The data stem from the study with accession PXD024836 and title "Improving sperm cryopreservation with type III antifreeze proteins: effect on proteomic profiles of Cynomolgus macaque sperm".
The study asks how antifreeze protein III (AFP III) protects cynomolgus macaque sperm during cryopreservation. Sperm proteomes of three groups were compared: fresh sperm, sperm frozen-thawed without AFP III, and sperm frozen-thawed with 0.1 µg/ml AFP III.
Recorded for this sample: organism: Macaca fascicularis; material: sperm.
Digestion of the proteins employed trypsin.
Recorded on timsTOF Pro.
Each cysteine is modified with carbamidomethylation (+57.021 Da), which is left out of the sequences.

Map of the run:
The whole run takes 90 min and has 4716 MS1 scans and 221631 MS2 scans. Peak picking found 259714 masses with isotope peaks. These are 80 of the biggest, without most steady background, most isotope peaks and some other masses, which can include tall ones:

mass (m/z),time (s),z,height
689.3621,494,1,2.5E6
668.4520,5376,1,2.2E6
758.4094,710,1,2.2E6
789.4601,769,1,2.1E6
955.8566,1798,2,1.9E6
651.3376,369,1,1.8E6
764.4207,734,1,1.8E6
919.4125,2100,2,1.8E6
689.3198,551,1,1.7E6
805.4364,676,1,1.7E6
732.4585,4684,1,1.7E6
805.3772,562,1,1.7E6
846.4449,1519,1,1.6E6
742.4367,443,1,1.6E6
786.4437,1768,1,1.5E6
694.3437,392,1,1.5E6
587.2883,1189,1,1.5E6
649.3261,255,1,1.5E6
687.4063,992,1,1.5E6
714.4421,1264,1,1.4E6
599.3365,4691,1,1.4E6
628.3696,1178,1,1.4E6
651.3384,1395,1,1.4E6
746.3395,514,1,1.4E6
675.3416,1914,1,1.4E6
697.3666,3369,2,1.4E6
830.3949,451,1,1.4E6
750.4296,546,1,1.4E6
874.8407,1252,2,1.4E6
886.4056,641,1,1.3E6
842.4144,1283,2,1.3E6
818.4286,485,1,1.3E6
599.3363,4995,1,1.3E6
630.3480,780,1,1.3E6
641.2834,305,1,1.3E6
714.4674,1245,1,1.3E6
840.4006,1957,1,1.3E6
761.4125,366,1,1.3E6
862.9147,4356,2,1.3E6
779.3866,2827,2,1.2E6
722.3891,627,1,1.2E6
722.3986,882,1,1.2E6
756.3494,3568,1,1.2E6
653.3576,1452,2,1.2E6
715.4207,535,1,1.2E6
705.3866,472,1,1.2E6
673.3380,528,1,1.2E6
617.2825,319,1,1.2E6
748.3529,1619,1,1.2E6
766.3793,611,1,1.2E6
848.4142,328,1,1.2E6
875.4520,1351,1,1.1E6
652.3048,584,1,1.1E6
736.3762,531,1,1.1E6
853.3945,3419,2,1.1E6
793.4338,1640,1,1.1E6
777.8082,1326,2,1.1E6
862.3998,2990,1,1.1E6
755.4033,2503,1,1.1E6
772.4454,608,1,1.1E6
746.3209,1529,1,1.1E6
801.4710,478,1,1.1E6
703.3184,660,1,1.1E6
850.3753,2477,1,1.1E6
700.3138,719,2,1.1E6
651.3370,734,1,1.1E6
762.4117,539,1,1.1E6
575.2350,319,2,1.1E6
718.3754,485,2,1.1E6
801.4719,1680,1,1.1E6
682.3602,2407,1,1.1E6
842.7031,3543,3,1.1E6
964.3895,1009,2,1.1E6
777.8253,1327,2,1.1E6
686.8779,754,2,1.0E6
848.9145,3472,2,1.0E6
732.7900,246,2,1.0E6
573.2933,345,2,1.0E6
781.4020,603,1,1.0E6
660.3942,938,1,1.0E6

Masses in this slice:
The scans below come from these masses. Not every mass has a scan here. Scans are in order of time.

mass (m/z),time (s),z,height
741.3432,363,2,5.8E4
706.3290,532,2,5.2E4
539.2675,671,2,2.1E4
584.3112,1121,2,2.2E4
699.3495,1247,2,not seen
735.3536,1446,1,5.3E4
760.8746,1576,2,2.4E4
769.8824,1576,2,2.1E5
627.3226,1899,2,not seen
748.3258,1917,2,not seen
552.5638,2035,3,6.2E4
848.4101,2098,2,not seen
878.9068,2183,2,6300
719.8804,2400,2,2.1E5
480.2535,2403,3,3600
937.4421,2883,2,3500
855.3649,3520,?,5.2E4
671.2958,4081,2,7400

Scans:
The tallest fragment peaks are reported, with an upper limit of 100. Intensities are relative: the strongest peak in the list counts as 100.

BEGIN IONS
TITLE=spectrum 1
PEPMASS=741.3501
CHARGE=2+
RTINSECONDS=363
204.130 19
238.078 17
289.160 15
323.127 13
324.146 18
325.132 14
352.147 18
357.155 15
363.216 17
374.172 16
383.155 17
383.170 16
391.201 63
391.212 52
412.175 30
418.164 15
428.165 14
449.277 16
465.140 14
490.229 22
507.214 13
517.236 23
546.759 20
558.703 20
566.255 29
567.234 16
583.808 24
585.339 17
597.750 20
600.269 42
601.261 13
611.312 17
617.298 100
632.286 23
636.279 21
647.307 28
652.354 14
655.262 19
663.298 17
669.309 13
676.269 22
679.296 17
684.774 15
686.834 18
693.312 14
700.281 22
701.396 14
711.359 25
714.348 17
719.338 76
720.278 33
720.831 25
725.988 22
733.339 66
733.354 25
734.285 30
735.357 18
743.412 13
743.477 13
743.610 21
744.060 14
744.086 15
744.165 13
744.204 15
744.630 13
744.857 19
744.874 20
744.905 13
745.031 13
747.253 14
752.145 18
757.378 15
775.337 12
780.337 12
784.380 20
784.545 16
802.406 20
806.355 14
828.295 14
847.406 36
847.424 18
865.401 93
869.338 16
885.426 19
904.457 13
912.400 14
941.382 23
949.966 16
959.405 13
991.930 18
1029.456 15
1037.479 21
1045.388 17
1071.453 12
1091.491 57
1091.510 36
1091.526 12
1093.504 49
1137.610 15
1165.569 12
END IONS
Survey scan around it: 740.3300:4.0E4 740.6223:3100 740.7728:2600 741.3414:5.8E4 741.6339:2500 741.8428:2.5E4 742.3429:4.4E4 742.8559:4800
Best candidate: YARPEPSTYQNR, 90%
Annotated peaks:
y2	289.160
y7	865.401
y9	1091.510
b3	391.212
b5	617.298
b6	714.348
y7-18	847.406
b3-17	374.172
b5-17	600.269
b8-17	885.426
a3	363.216

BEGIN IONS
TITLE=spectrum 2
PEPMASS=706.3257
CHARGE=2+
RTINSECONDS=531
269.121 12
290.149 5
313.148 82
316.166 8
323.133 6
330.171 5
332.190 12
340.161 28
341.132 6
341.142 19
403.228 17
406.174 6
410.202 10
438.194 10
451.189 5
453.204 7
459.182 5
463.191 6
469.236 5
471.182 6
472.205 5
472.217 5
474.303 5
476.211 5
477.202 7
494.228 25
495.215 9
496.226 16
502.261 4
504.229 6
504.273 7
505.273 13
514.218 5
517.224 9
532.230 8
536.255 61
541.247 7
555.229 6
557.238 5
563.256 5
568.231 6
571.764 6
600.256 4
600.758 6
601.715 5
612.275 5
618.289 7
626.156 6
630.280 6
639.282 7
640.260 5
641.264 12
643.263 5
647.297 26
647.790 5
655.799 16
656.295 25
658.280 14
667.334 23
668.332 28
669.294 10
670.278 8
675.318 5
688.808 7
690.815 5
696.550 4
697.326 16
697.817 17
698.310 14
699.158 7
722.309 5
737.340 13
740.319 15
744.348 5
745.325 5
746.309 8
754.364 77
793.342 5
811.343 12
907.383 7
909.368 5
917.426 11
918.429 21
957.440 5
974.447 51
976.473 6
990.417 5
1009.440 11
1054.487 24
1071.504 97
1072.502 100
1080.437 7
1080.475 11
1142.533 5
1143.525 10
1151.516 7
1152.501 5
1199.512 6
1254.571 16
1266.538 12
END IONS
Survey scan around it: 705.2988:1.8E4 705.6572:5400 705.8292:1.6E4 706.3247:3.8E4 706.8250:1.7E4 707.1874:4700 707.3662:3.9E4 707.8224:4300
Best candidate: TGQ[-17.0265]APGYSYTAANK, 70%; alternatively none of these, 30%
Annotated peaks:
y3	332.190
y4	403.228
y5	504.273
y6	667.334
y7	754.364
y8	917.426
y9	974.447
y10	1071.504
y10^2+	536.255
y11	1142.533
y11^2+	571.764
y13^2+	655.799
b4	341.142
b5	438.194
b6	495.215
b7	658.280
b11	1080.475
y7-17	737.340
y9-17	957.440
y10-17	1054.487
y11-17^2+	563.256
y12-18^2+	618.289
y13-17^2+	647.297
b4-18	323.133
b6-18	477.202
b7-18	640.260
b7-17	641.264
a4	313.148
a5	410.202
a7	630.280
prec-18^2+	697.326
prec-17^2+	697.817
int GYSY	471.182
y13^2+ iso1	656.295
y10 iso1	1072.502

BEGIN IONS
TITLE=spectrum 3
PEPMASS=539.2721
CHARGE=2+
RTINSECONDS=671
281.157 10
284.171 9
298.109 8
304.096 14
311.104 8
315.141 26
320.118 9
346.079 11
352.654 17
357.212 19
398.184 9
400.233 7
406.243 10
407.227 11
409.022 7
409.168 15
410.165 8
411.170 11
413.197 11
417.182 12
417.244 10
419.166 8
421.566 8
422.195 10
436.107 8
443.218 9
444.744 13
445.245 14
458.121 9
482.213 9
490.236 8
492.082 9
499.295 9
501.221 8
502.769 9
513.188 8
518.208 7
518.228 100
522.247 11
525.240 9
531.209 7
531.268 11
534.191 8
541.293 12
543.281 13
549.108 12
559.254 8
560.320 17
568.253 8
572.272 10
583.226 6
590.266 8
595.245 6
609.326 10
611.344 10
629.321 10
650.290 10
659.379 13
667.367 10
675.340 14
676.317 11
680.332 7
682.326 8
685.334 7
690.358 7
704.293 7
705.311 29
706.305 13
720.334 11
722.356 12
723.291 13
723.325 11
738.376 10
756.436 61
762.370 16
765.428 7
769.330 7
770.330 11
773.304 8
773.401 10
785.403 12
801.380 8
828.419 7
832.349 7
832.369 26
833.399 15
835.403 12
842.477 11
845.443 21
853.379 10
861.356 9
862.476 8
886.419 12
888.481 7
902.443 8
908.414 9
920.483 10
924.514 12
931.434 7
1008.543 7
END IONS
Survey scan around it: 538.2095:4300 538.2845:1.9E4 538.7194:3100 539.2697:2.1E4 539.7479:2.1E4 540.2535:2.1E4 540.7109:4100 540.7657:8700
Best candidate: HS[-18.0106]DPVWQVK, 45%; alternatively HSD[-18.0106]PVWQVK, 45%
Same sequence; the site is what is uncertain.
Annotated peaks for the first candidate:
y4	560.320
y5	659.379
y6	756.436
b4	419.166
b5	518.228
b6^2+	352.654
b7	832.369
b8	931.434
y3-17	357.212
y4-17	543.281
a5	490.236

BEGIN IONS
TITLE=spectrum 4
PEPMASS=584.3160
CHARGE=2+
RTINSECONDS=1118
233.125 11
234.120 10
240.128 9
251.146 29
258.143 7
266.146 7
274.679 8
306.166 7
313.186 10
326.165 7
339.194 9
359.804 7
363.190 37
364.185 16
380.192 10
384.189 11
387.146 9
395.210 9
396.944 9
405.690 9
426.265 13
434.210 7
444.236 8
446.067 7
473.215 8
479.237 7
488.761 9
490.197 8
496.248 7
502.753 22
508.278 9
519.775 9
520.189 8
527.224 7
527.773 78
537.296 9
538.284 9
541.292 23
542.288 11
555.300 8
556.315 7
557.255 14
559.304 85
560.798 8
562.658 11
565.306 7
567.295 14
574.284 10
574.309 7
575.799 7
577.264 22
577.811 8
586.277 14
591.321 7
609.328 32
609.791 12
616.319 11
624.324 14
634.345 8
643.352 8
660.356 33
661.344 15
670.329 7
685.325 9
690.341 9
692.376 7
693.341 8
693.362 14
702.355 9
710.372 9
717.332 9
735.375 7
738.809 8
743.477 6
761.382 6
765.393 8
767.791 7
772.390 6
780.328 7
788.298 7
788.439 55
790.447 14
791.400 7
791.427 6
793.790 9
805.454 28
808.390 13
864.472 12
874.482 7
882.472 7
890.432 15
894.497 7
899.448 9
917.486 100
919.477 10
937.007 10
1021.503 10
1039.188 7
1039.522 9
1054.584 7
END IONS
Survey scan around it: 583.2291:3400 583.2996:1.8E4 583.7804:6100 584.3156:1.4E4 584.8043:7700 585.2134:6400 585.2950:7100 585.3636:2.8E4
Best candidate: LHEKTPVSEK, 99%
Annotated peaks:
y3	363.190
y5	559.304
y6	660.356
y7	788.439
y8	917.486
y9^2+	527.773
b2	251.146
b3	380.192
b4	508.278
b5	609.328
b7	805.454
b9	1021.503
y2-18	258.143
y4-18	444.236
y5-18	541.292
y5-17	542.288
b5-18	591.321
b8-18	874.482
b9-17^2+	502.753
prec-17^2+	575.799
int KTPV	426.265
int HEKT	496.248

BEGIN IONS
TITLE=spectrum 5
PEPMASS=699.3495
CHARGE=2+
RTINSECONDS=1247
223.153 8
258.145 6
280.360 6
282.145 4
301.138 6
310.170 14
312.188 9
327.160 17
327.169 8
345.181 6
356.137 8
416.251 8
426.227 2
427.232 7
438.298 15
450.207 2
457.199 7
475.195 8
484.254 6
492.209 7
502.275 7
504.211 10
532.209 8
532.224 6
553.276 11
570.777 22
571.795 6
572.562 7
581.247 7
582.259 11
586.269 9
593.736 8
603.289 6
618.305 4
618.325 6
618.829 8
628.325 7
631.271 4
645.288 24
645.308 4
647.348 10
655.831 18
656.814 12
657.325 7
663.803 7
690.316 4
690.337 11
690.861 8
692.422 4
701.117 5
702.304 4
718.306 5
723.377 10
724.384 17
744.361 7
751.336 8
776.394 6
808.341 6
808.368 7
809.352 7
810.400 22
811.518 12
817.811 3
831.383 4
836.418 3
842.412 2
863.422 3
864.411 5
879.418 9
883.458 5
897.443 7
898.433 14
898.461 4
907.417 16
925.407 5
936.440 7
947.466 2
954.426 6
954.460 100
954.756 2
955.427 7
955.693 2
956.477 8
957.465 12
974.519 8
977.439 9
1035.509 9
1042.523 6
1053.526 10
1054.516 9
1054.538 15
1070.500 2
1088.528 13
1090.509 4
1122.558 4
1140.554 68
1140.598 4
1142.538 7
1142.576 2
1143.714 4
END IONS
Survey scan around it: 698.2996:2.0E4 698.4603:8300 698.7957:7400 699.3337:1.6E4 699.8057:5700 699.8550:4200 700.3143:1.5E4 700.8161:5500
Best candidate: SGISVGSSYHIYK, 99%
Annotated peaks:
y2	310.170
y5	723.377
y6	810.400
y7	897.443
y8	954.460
y9	1053.526
y10	1140.554
y10^2+	570.777
y12^2+	655.831
b3	258.145
b4	345.181
b11	1088.528
y7-18	879.418
y8-18	936.440
y9-18	1035.509
y10-18	1122.558
y11-18^2+	618.325
y11-17^2+	618.829
b4-18	327.169
b5-18	426.227
b8-18	657.325
b11-18	1070.500
prec-18^2+	690.337

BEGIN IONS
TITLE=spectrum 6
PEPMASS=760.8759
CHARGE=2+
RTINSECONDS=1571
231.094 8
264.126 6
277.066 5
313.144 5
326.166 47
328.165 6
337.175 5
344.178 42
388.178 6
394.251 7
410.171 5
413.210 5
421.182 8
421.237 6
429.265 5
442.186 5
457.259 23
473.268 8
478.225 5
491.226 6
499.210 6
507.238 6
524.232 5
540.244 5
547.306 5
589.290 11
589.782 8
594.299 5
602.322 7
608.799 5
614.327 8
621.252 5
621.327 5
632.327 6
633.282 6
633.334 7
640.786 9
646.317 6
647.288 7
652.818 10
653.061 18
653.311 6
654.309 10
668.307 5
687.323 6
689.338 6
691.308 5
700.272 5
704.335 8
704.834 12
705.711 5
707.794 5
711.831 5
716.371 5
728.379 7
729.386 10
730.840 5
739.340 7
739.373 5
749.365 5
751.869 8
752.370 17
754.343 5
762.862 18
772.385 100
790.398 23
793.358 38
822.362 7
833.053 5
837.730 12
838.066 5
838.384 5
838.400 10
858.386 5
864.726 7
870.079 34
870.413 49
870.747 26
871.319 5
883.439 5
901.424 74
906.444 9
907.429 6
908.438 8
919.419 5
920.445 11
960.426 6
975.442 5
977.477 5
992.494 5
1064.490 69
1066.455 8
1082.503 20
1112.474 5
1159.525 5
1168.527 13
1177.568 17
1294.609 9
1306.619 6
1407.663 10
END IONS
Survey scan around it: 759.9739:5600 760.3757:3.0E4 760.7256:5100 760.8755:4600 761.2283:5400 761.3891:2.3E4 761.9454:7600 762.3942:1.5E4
Best candidate: ITEIYEGT[-18.0106]SEIQR, 35%; alternatively ITEIYEGTS[-18.0106]EIQR, 25%; alternatively ITEIYEGTSE[-18.0106]IQR, 20%; alternatively none of these, 20%
Same sequence; the site is what is uncertain.
Annotated peaks for the first candidate:
y5	632.327
y7	772.385
y8	901.424
y9	1064.490
y10	1177.568
y10^2+	589.290
y11	1306.619
y12	1407.663
y12^2+	704.335
b3	344.178
b4	457.259
b6	749.365
y5-18	614.327
y9-17^2+	524.232
b3-18	326.166
b5-18	602.322
a4	429.265
prec-18^2+	751.869
prec-17^2+	752.370
int TE	231.094
int TEIY	507.238
y12^2+ iso1	704.834

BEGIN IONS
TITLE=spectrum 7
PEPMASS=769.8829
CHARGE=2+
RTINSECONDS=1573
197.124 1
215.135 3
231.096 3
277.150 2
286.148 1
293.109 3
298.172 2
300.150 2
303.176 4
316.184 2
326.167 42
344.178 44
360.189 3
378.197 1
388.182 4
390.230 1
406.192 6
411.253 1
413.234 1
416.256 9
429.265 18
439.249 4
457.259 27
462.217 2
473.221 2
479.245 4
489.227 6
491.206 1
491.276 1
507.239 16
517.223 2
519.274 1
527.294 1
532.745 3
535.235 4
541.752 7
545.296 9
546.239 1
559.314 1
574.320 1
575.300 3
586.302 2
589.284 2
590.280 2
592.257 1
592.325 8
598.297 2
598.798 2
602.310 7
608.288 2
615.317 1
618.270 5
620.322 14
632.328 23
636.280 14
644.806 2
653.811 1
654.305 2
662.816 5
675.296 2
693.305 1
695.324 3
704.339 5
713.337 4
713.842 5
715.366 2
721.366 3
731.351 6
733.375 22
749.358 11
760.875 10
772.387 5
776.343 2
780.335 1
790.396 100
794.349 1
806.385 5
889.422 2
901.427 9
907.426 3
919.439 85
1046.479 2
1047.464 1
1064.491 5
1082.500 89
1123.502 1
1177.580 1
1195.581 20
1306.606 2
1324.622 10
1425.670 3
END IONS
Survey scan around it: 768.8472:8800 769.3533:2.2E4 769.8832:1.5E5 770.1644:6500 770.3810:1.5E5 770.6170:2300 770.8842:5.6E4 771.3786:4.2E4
Best candidate: ITEIYEGTSEIQR, 99%
Annotated peaks:
y2	303.176
y3	416.256
y4	545.296
y5	632.328
y6	733.375
y7	790.396
y8	919.439
y9	1082.500
y9^2+	541.752
y10	1195.581
y10^2+	598.297
y11	1324.622
y11^2+	662.816
y12	1425.670
y12^2+	713.337
b2	215.135
b3	344.178
b4	457.259
b5	620.322
b6	749.358
b7	806.385
b8	907.426
b10	1123.502
y2-17	286.148
y6-18	715.366
y7-18	772.387
y8-18	901.427
y9-18	1064.491
y9-18^2+	532.745
y10-18	1177.580
y10-18^2+	589.284
y11-18	1306.606
y11-18^2+	653.811
y11-17^2+	654.305
y12-18^2+	704.339
b2-18	197.124
b3-18	326.167
b4-18	439.249
b5-18	602.310
b6-18	731.351
b8-18	889.422
a3	316.184
a4	429.265
a5	592.325
a6	721.366
prec-18^2+	760.875
int TE	231.096
int IY	277.150
int YE	293.109
int EIY-18	388.182
int EIY	406.192
int TEIY	507.239
int EIYE	535.235
y10^2+ iso1	598.798
y12^2+ iso1	713.842

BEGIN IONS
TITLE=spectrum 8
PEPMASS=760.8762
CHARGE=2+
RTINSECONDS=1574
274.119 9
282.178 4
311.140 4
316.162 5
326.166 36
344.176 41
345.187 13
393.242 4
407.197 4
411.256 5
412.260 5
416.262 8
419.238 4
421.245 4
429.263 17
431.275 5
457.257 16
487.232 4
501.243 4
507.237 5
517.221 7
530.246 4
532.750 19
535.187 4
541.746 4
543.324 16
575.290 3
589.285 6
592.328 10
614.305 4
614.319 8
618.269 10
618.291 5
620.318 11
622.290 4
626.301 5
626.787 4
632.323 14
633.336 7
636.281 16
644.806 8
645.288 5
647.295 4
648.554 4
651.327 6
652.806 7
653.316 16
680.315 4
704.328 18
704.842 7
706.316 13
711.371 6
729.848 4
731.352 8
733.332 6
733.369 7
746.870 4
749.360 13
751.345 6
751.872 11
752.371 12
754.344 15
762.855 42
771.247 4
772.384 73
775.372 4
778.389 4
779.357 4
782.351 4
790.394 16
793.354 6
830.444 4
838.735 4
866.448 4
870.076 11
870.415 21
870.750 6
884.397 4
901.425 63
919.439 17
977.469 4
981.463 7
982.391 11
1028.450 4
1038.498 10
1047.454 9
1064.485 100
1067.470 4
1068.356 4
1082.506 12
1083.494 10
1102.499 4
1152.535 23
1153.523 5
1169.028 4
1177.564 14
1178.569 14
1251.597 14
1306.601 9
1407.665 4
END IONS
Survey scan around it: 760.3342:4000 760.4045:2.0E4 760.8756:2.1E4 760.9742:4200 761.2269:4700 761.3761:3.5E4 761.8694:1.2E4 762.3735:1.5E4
Best candidate: ITEIYEGT[-18.0106]SEIQR, 45%; alternatively ITEIYE[-18.0106]GTSEIQR, 15%; alternatively ITEIYEGTS[-18.0106]EIQR, 5%; alternatively ITEIYEGTSE[-18.0106]IQR, 5%; alternatively none of these, 30%
Same sequence; the site is what is uncertain.
Annotated peaks for the first candidate:
y5	632.323
y7	772.384
y8	901.425
y9	1064.485
y9^2+	532.750
y10	1177.564
y10^2+	589.285
y11	1306.601
y12	1407.665
y12^2+	704.328
b3	344.176
b4	457.257
b5	620.318
b6	749.360
y5-18	614.319
y8-17	884.397
y9-17	1047.454
y11-18^2+	644.806
y11-17^2+	645.288
b3-18	326.166
b6-18	731.352
a4	429.263
a5	592.328
prec-18^2+	751.872
int TEIY	507.237
prec-18^2+ iso1	752.371
y10 iso1	1178.569

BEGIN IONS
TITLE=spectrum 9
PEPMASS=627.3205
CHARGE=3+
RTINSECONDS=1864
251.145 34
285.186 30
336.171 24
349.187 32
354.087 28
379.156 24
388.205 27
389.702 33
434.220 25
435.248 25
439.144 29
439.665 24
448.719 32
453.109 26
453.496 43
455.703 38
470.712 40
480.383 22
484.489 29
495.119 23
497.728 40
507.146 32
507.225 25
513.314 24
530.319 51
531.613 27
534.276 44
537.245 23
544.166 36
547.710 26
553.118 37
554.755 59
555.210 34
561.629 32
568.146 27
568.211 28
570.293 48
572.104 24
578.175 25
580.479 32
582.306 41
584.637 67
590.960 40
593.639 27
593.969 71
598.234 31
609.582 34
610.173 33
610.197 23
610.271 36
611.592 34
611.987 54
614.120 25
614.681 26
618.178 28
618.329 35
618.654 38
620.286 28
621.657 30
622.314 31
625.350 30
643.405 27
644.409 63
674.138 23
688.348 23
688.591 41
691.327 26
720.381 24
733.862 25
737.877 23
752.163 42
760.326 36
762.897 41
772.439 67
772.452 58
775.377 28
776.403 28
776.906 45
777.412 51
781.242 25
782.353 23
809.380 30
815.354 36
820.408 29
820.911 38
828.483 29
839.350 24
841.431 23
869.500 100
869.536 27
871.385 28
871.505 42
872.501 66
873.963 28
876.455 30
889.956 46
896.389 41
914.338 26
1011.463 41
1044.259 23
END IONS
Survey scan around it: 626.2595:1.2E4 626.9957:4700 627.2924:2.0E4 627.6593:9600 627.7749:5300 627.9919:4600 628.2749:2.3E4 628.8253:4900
Best candidate: HHLGAATPEN[-17.0265]PEIELLR, 40%; alternatively none of these, 60%
Annotated peaks:
y4	530.319
y5	643.405
y6	772.452
y7	869.500
y7^2+	435.248
b3	388.205
b7	688.348
b10	1011.463
b11^2+	554.755
y14-18^2+	737.877
b9-18^2+	448.719
b10-17^2+	497.728
b12-18^2+	610.271
prec-17^3+	621.657

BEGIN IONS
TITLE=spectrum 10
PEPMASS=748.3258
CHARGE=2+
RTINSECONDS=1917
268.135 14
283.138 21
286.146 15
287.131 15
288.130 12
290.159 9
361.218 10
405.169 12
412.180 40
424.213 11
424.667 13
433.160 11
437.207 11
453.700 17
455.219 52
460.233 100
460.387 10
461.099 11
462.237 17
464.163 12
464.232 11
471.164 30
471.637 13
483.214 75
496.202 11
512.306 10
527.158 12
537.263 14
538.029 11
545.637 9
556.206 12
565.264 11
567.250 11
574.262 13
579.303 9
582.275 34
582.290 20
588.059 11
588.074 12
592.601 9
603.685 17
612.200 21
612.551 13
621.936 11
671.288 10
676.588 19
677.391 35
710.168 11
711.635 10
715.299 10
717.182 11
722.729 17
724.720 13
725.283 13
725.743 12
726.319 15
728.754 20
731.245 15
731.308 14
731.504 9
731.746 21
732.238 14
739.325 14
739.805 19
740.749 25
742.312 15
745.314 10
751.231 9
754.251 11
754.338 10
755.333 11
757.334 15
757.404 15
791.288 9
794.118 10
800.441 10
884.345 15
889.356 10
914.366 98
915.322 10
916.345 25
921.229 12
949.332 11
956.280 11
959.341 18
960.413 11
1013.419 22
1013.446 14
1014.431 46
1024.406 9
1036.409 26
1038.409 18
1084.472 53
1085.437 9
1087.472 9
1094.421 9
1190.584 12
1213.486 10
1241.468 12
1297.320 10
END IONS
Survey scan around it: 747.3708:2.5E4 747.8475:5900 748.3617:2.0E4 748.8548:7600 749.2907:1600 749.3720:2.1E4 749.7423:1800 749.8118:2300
Best candidate: PANEAVCYMPESK, 99%
Annotated peaks:
y4	460.233
y6	754.338
y7	914.366
y8	1013.446
y9	1084.472
b3	283.138
b4	412.180
b5	483.214
b6	582.290
b7	742.312
b9	1036.409
b6-17	565.264
b7-17	725.283
a5	455.219
prec-18^2+	739.325
prec-17^2+	739.805

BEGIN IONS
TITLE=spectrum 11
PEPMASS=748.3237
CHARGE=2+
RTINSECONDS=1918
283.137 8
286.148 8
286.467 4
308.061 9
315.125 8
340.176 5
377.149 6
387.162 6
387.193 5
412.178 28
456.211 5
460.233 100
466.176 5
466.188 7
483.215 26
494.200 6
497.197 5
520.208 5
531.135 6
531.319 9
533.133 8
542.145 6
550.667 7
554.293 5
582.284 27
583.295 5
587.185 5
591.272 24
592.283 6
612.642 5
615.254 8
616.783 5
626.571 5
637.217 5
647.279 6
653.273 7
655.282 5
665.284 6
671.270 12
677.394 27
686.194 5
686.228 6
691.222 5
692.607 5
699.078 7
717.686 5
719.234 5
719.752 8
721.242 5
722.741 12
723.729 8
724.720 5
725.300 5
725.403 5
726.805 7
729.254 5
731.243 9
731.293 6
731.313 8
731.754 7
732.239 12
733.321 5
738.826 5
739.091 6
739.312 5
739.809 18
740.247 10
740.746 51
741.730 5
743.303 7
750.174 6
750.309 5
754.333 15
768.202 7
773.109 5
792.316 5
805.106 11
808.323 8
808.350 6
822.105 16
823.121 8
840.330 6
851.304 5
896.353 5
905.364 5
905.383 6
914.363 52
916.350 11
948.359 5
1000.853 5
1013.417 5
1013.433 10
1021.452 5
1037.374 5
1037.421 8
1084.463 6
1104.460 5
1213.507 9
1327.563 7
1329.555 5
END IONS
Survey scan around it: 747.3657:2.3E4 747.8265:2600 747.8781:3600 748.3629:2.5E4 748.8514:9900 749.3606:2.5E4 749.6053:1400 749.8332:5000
The same precursor as scan 10 and at about the same time. Recurring here: scan 10's b4, b5, b6, y4, y6, y7, y8 and y9.
Best candidate: PANEAVCYMPESK, 99%
Annotated peaks:
y4	460.233
y5	591.272
y6	754.333
y7	914.363
y8	1013.433
y9	1084.463
y10	1213.507
y11	1327.563
b3	283.137
b4	412.178
b5	483.215
b6	582.284
b8	905.383
y7-18	896.353
y11-18^2+	655.282
b5-17	466.188
prec-18^2+	739.312
prec-17^2+	739.809
int ANE	315.125
int AVCY	494.200

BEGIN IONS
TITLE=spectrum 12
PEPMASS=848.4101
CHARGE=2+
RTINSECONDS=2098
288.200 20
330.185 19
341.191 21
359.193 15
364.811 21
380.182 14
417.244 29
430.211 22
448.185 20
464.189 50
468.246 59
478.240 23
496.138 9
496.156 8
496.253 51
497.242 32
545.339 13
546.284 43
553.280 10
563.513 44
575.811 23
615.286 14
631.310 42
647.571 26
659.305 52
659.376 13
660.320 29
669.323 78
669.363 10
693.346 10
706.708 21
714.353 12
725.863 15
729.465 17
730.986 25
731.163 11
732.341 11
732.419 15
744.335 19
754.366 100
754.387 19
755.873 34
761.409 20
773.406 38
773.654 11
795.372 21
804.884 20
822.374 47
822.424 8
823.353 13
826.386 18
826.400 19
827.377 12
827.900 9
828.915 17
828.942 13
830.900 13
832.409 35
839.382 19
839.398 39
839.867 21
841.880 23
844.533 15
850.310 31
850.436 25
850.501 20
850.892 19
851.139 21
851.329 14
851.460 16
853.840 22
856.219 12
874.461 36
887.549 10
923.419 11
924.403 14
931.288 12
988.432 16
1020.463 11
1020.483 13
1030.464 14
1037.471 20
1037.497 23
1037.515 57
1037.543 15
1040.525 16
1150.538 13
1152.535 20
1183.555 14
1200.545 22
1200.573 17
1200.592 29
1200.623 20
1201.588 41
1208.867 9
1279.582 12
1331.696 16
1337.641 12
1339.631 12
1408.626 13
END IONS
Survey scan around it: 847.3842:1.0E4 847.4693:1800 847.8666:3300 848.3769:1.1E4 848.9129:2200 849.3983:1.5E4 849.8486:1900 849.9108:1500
Best candidate: TSGLHYYTNLEELR, 99%
Annotated peaks:
y2	288.200
y3	417.244
y4	546.284
y5	659.376
y6	773.406
y7	874.461
y8	1037.515
y9	1200.592
y10	1337.641
y10^2+	669.323
y11^2+	725.863
y12^2+	754.387
b4	359.193
b5	496.253
b6	659.305
b7	822.374
b8	923.419
b9	1037.471
b10	1150.538
b11	1279.582
b12	1408.626
y8-17	1020.483
y9-17	1183.555
y10-18^2+	660.320
b5-18	478.240
prec-18^2+	839.398
int HYY	464.189
y9 iso1	1201.588

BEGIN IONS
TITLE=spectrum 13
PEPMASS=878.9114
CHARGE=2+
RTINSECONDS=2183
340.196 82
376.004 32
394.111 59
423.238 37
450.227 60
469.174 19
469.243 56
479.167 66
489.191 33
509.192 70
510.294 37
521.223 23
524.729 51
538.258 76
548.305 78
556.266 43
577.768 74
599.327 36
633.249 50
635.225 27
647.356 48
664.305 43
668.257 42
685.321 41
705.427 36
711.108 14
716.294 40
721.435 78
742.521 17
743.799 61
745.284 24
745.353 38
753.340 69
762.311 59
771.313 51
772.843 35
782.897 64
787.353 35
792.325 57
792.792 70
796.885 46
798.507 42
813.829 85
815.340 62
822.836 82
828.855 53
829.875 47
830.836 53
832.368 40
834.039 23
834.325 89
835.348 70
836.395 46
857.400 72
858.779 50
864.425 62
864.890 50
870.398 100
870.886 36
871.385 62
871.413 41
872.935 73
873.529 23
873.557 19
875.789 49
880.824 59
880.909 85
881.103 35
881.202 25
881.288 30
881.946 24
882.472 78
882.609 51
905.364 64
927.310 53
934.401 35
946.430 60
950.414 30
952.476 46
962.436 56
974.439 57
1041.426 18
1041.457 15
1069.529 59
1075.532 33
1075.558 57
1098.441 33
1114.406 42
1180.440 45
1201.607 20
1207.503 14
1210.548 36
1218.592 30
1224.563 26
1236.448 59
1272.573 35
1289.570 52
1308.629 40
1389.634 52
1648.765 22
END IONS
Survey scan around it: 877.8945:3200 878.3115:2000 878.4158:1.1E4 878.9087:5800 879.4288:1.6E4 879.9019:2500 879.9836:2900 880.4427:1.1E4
Best candidate: PAAQTSFEDYVVNTSK, 30%; alternatively none of these, 70%
Annotated peaks:
y5	548.305
y12	1389.634
b5	469.243
b6	556.266
b8	832.368
b12	1308.629
b6-18	538.258
b7-18	685.321
prec-17^2+	870.398

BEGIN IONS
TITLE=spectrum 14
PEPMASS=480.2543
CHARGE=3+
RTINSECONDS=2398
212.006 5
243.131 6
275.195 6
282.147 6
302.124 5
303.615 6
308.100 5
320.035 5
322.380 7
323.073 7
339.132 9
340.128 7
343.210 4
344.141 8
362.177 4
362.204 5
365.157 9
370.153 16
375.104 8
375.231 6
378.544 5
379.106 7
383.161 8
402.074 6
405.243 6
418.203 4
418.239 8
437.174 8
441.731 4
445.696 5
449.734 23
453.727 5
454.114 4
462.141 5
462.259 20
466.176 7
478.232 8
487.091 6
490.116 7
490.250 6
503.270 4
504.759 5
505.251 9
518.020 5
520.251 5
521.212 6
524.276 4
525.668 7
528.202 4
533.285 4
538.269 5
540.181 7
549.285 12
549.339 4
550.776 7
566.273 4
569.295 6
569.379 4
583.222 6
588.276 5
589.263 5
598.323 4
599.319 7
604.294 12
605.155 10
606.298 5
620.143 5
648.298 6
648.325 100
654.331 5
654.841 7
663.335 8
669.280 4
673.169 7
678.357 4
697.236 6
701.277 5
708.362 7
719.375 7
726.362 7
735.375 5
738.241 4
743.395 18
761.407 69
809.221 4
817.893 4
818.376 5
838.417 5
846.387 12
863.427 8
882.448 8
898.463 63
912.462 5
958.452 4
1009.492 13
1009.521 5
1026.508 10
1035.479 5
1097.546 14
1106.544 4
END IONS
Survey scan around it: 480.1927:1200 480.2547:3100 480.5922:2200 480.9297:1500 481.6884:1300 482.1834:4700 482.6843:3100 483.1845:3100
Best candidate: LEVAQHLGESTVR, 99%
Annotated peaks:
y3	375.231
y4	462.259
y6	648.325
y7	761.407
y8	898.463
y8^2+	449.734
y9	1026.508
y10	1097.546
y10^2+	549.285
y12^2+	663.335
b2	243.131
b6	678.357
y7-18	743.395
y9-17	1009.492
y9-18^2+	504.759
y9-17^2+	505.251
y12-18^2+	654.331

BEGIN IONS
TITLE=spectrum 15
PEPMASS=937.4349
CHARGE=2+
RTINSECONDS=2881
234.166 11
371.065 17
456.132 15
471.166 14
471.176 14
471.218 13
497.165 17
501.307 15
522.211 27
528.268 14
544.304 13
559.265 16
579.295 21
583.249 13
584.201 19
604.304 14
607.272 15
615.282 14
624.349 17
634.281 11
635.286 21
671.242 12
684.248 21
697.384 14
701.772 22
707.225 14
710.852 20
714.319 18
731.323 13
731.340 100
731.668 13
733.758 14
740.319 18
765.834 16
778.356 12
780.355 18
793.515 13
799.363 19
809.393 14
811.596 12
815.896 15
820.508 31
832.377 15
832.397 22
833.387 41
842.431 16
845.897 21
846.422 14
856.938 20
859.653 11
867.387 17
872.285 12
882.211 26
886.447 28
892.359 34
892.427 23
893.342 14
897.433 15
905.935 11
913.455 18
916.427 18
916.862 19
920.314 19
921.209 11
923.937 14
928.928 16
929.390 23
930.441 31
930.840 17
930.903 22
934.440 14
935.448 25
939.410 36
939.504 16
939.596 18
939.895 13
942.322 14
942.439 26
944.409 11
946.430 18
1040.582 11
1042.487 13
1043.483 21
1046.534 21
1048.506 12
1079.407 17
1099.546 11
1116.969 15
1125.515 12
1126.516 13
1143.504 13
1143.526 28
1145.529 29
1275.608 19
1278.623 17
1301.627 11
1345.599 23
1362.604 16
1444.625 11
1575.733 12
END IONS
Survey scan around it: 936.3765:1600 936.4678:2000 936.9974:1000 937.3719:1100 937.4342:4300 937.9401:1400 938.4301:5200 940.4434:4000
Best candidate: none found

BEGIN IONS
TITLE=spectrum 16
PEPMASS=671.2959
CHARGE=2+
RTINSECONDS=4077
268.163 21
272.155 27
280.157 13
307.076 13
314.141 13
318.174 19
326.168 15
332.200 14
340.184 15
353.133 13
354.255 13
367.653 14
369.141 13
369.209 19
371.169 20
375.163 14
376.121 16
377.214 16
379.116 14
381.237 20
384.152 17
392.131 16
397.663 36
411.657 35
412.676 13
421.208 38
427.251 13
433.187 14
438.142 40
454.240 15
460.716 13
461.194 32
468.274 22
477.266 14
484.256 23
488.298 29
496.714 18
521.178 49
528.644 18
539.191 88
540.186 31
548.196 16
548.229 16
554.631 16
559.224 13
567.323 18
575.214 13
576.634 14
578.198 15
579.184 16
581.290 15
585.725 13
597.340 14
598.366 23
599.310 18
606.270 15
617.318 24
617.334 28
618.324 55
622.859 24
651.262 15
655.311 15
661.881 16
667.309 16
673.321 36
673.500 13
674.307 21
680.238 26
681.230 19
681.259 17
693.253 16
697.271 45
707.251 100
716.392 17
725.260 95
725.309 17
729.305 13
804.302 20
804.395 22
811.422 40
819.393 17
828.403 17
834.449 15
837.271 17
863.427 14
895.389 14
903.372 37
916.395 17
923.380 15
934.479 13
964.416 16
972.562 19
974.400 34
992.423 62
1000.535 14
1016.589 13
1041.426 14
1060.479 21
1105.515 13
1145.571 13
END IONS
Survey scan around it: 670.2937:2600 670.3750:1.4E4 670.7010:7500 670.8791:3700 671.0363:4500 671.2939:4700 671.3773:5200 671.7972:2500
Best candidate: YCNTWPVAISM, 99%
Annotated peaks:
y4	421.208
y6	617.334
b3	438.142
b4	539.191
b5	725.260
b8	992.423
b9	1105.515
b4-18	521.178
b5-18	707.251
b6-18	804.302
b7-18	903.372
b8-18	974.400
a5	697.271
int PVA	268.163
int WPVA	454.240
int TWPV	484.256

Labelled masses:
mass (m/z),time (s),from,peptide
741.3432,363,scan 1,YARPEPSTYQNR
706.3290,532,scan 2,TGQ[-17.0265]APGYSYTAANK (uncertain)
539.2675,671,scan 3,HS[-18.0106]DPVWQVK (site uncertain)
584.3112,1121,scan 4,LHEKTPVSEK
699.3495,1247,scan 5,SGISVGSSYHIYK
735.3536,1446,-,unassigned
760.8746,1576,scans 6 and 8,ITEIYEGT[-18.0106]SEIQR (only a guess)
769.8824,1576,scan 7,ITEIYEGTSEIQR
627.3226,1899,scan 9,HHLGAATPEN[-17.0265]PEIELLR (only a guess)
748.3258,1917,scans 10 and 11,PANEAVCYMPESK
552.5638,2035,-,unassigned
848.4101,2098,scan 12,TSGLHYYTNLEELR
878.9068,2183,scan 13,PAAQTSFEDYVVNTSK (only a guess)
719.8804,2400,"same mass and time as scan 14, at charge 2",LEVAQHLGESTVR
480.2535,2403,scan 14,LEVAQHLGESTVR
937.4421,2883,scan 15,unassigned
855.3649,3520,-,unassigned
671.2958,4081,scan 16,YCNTWPVAISM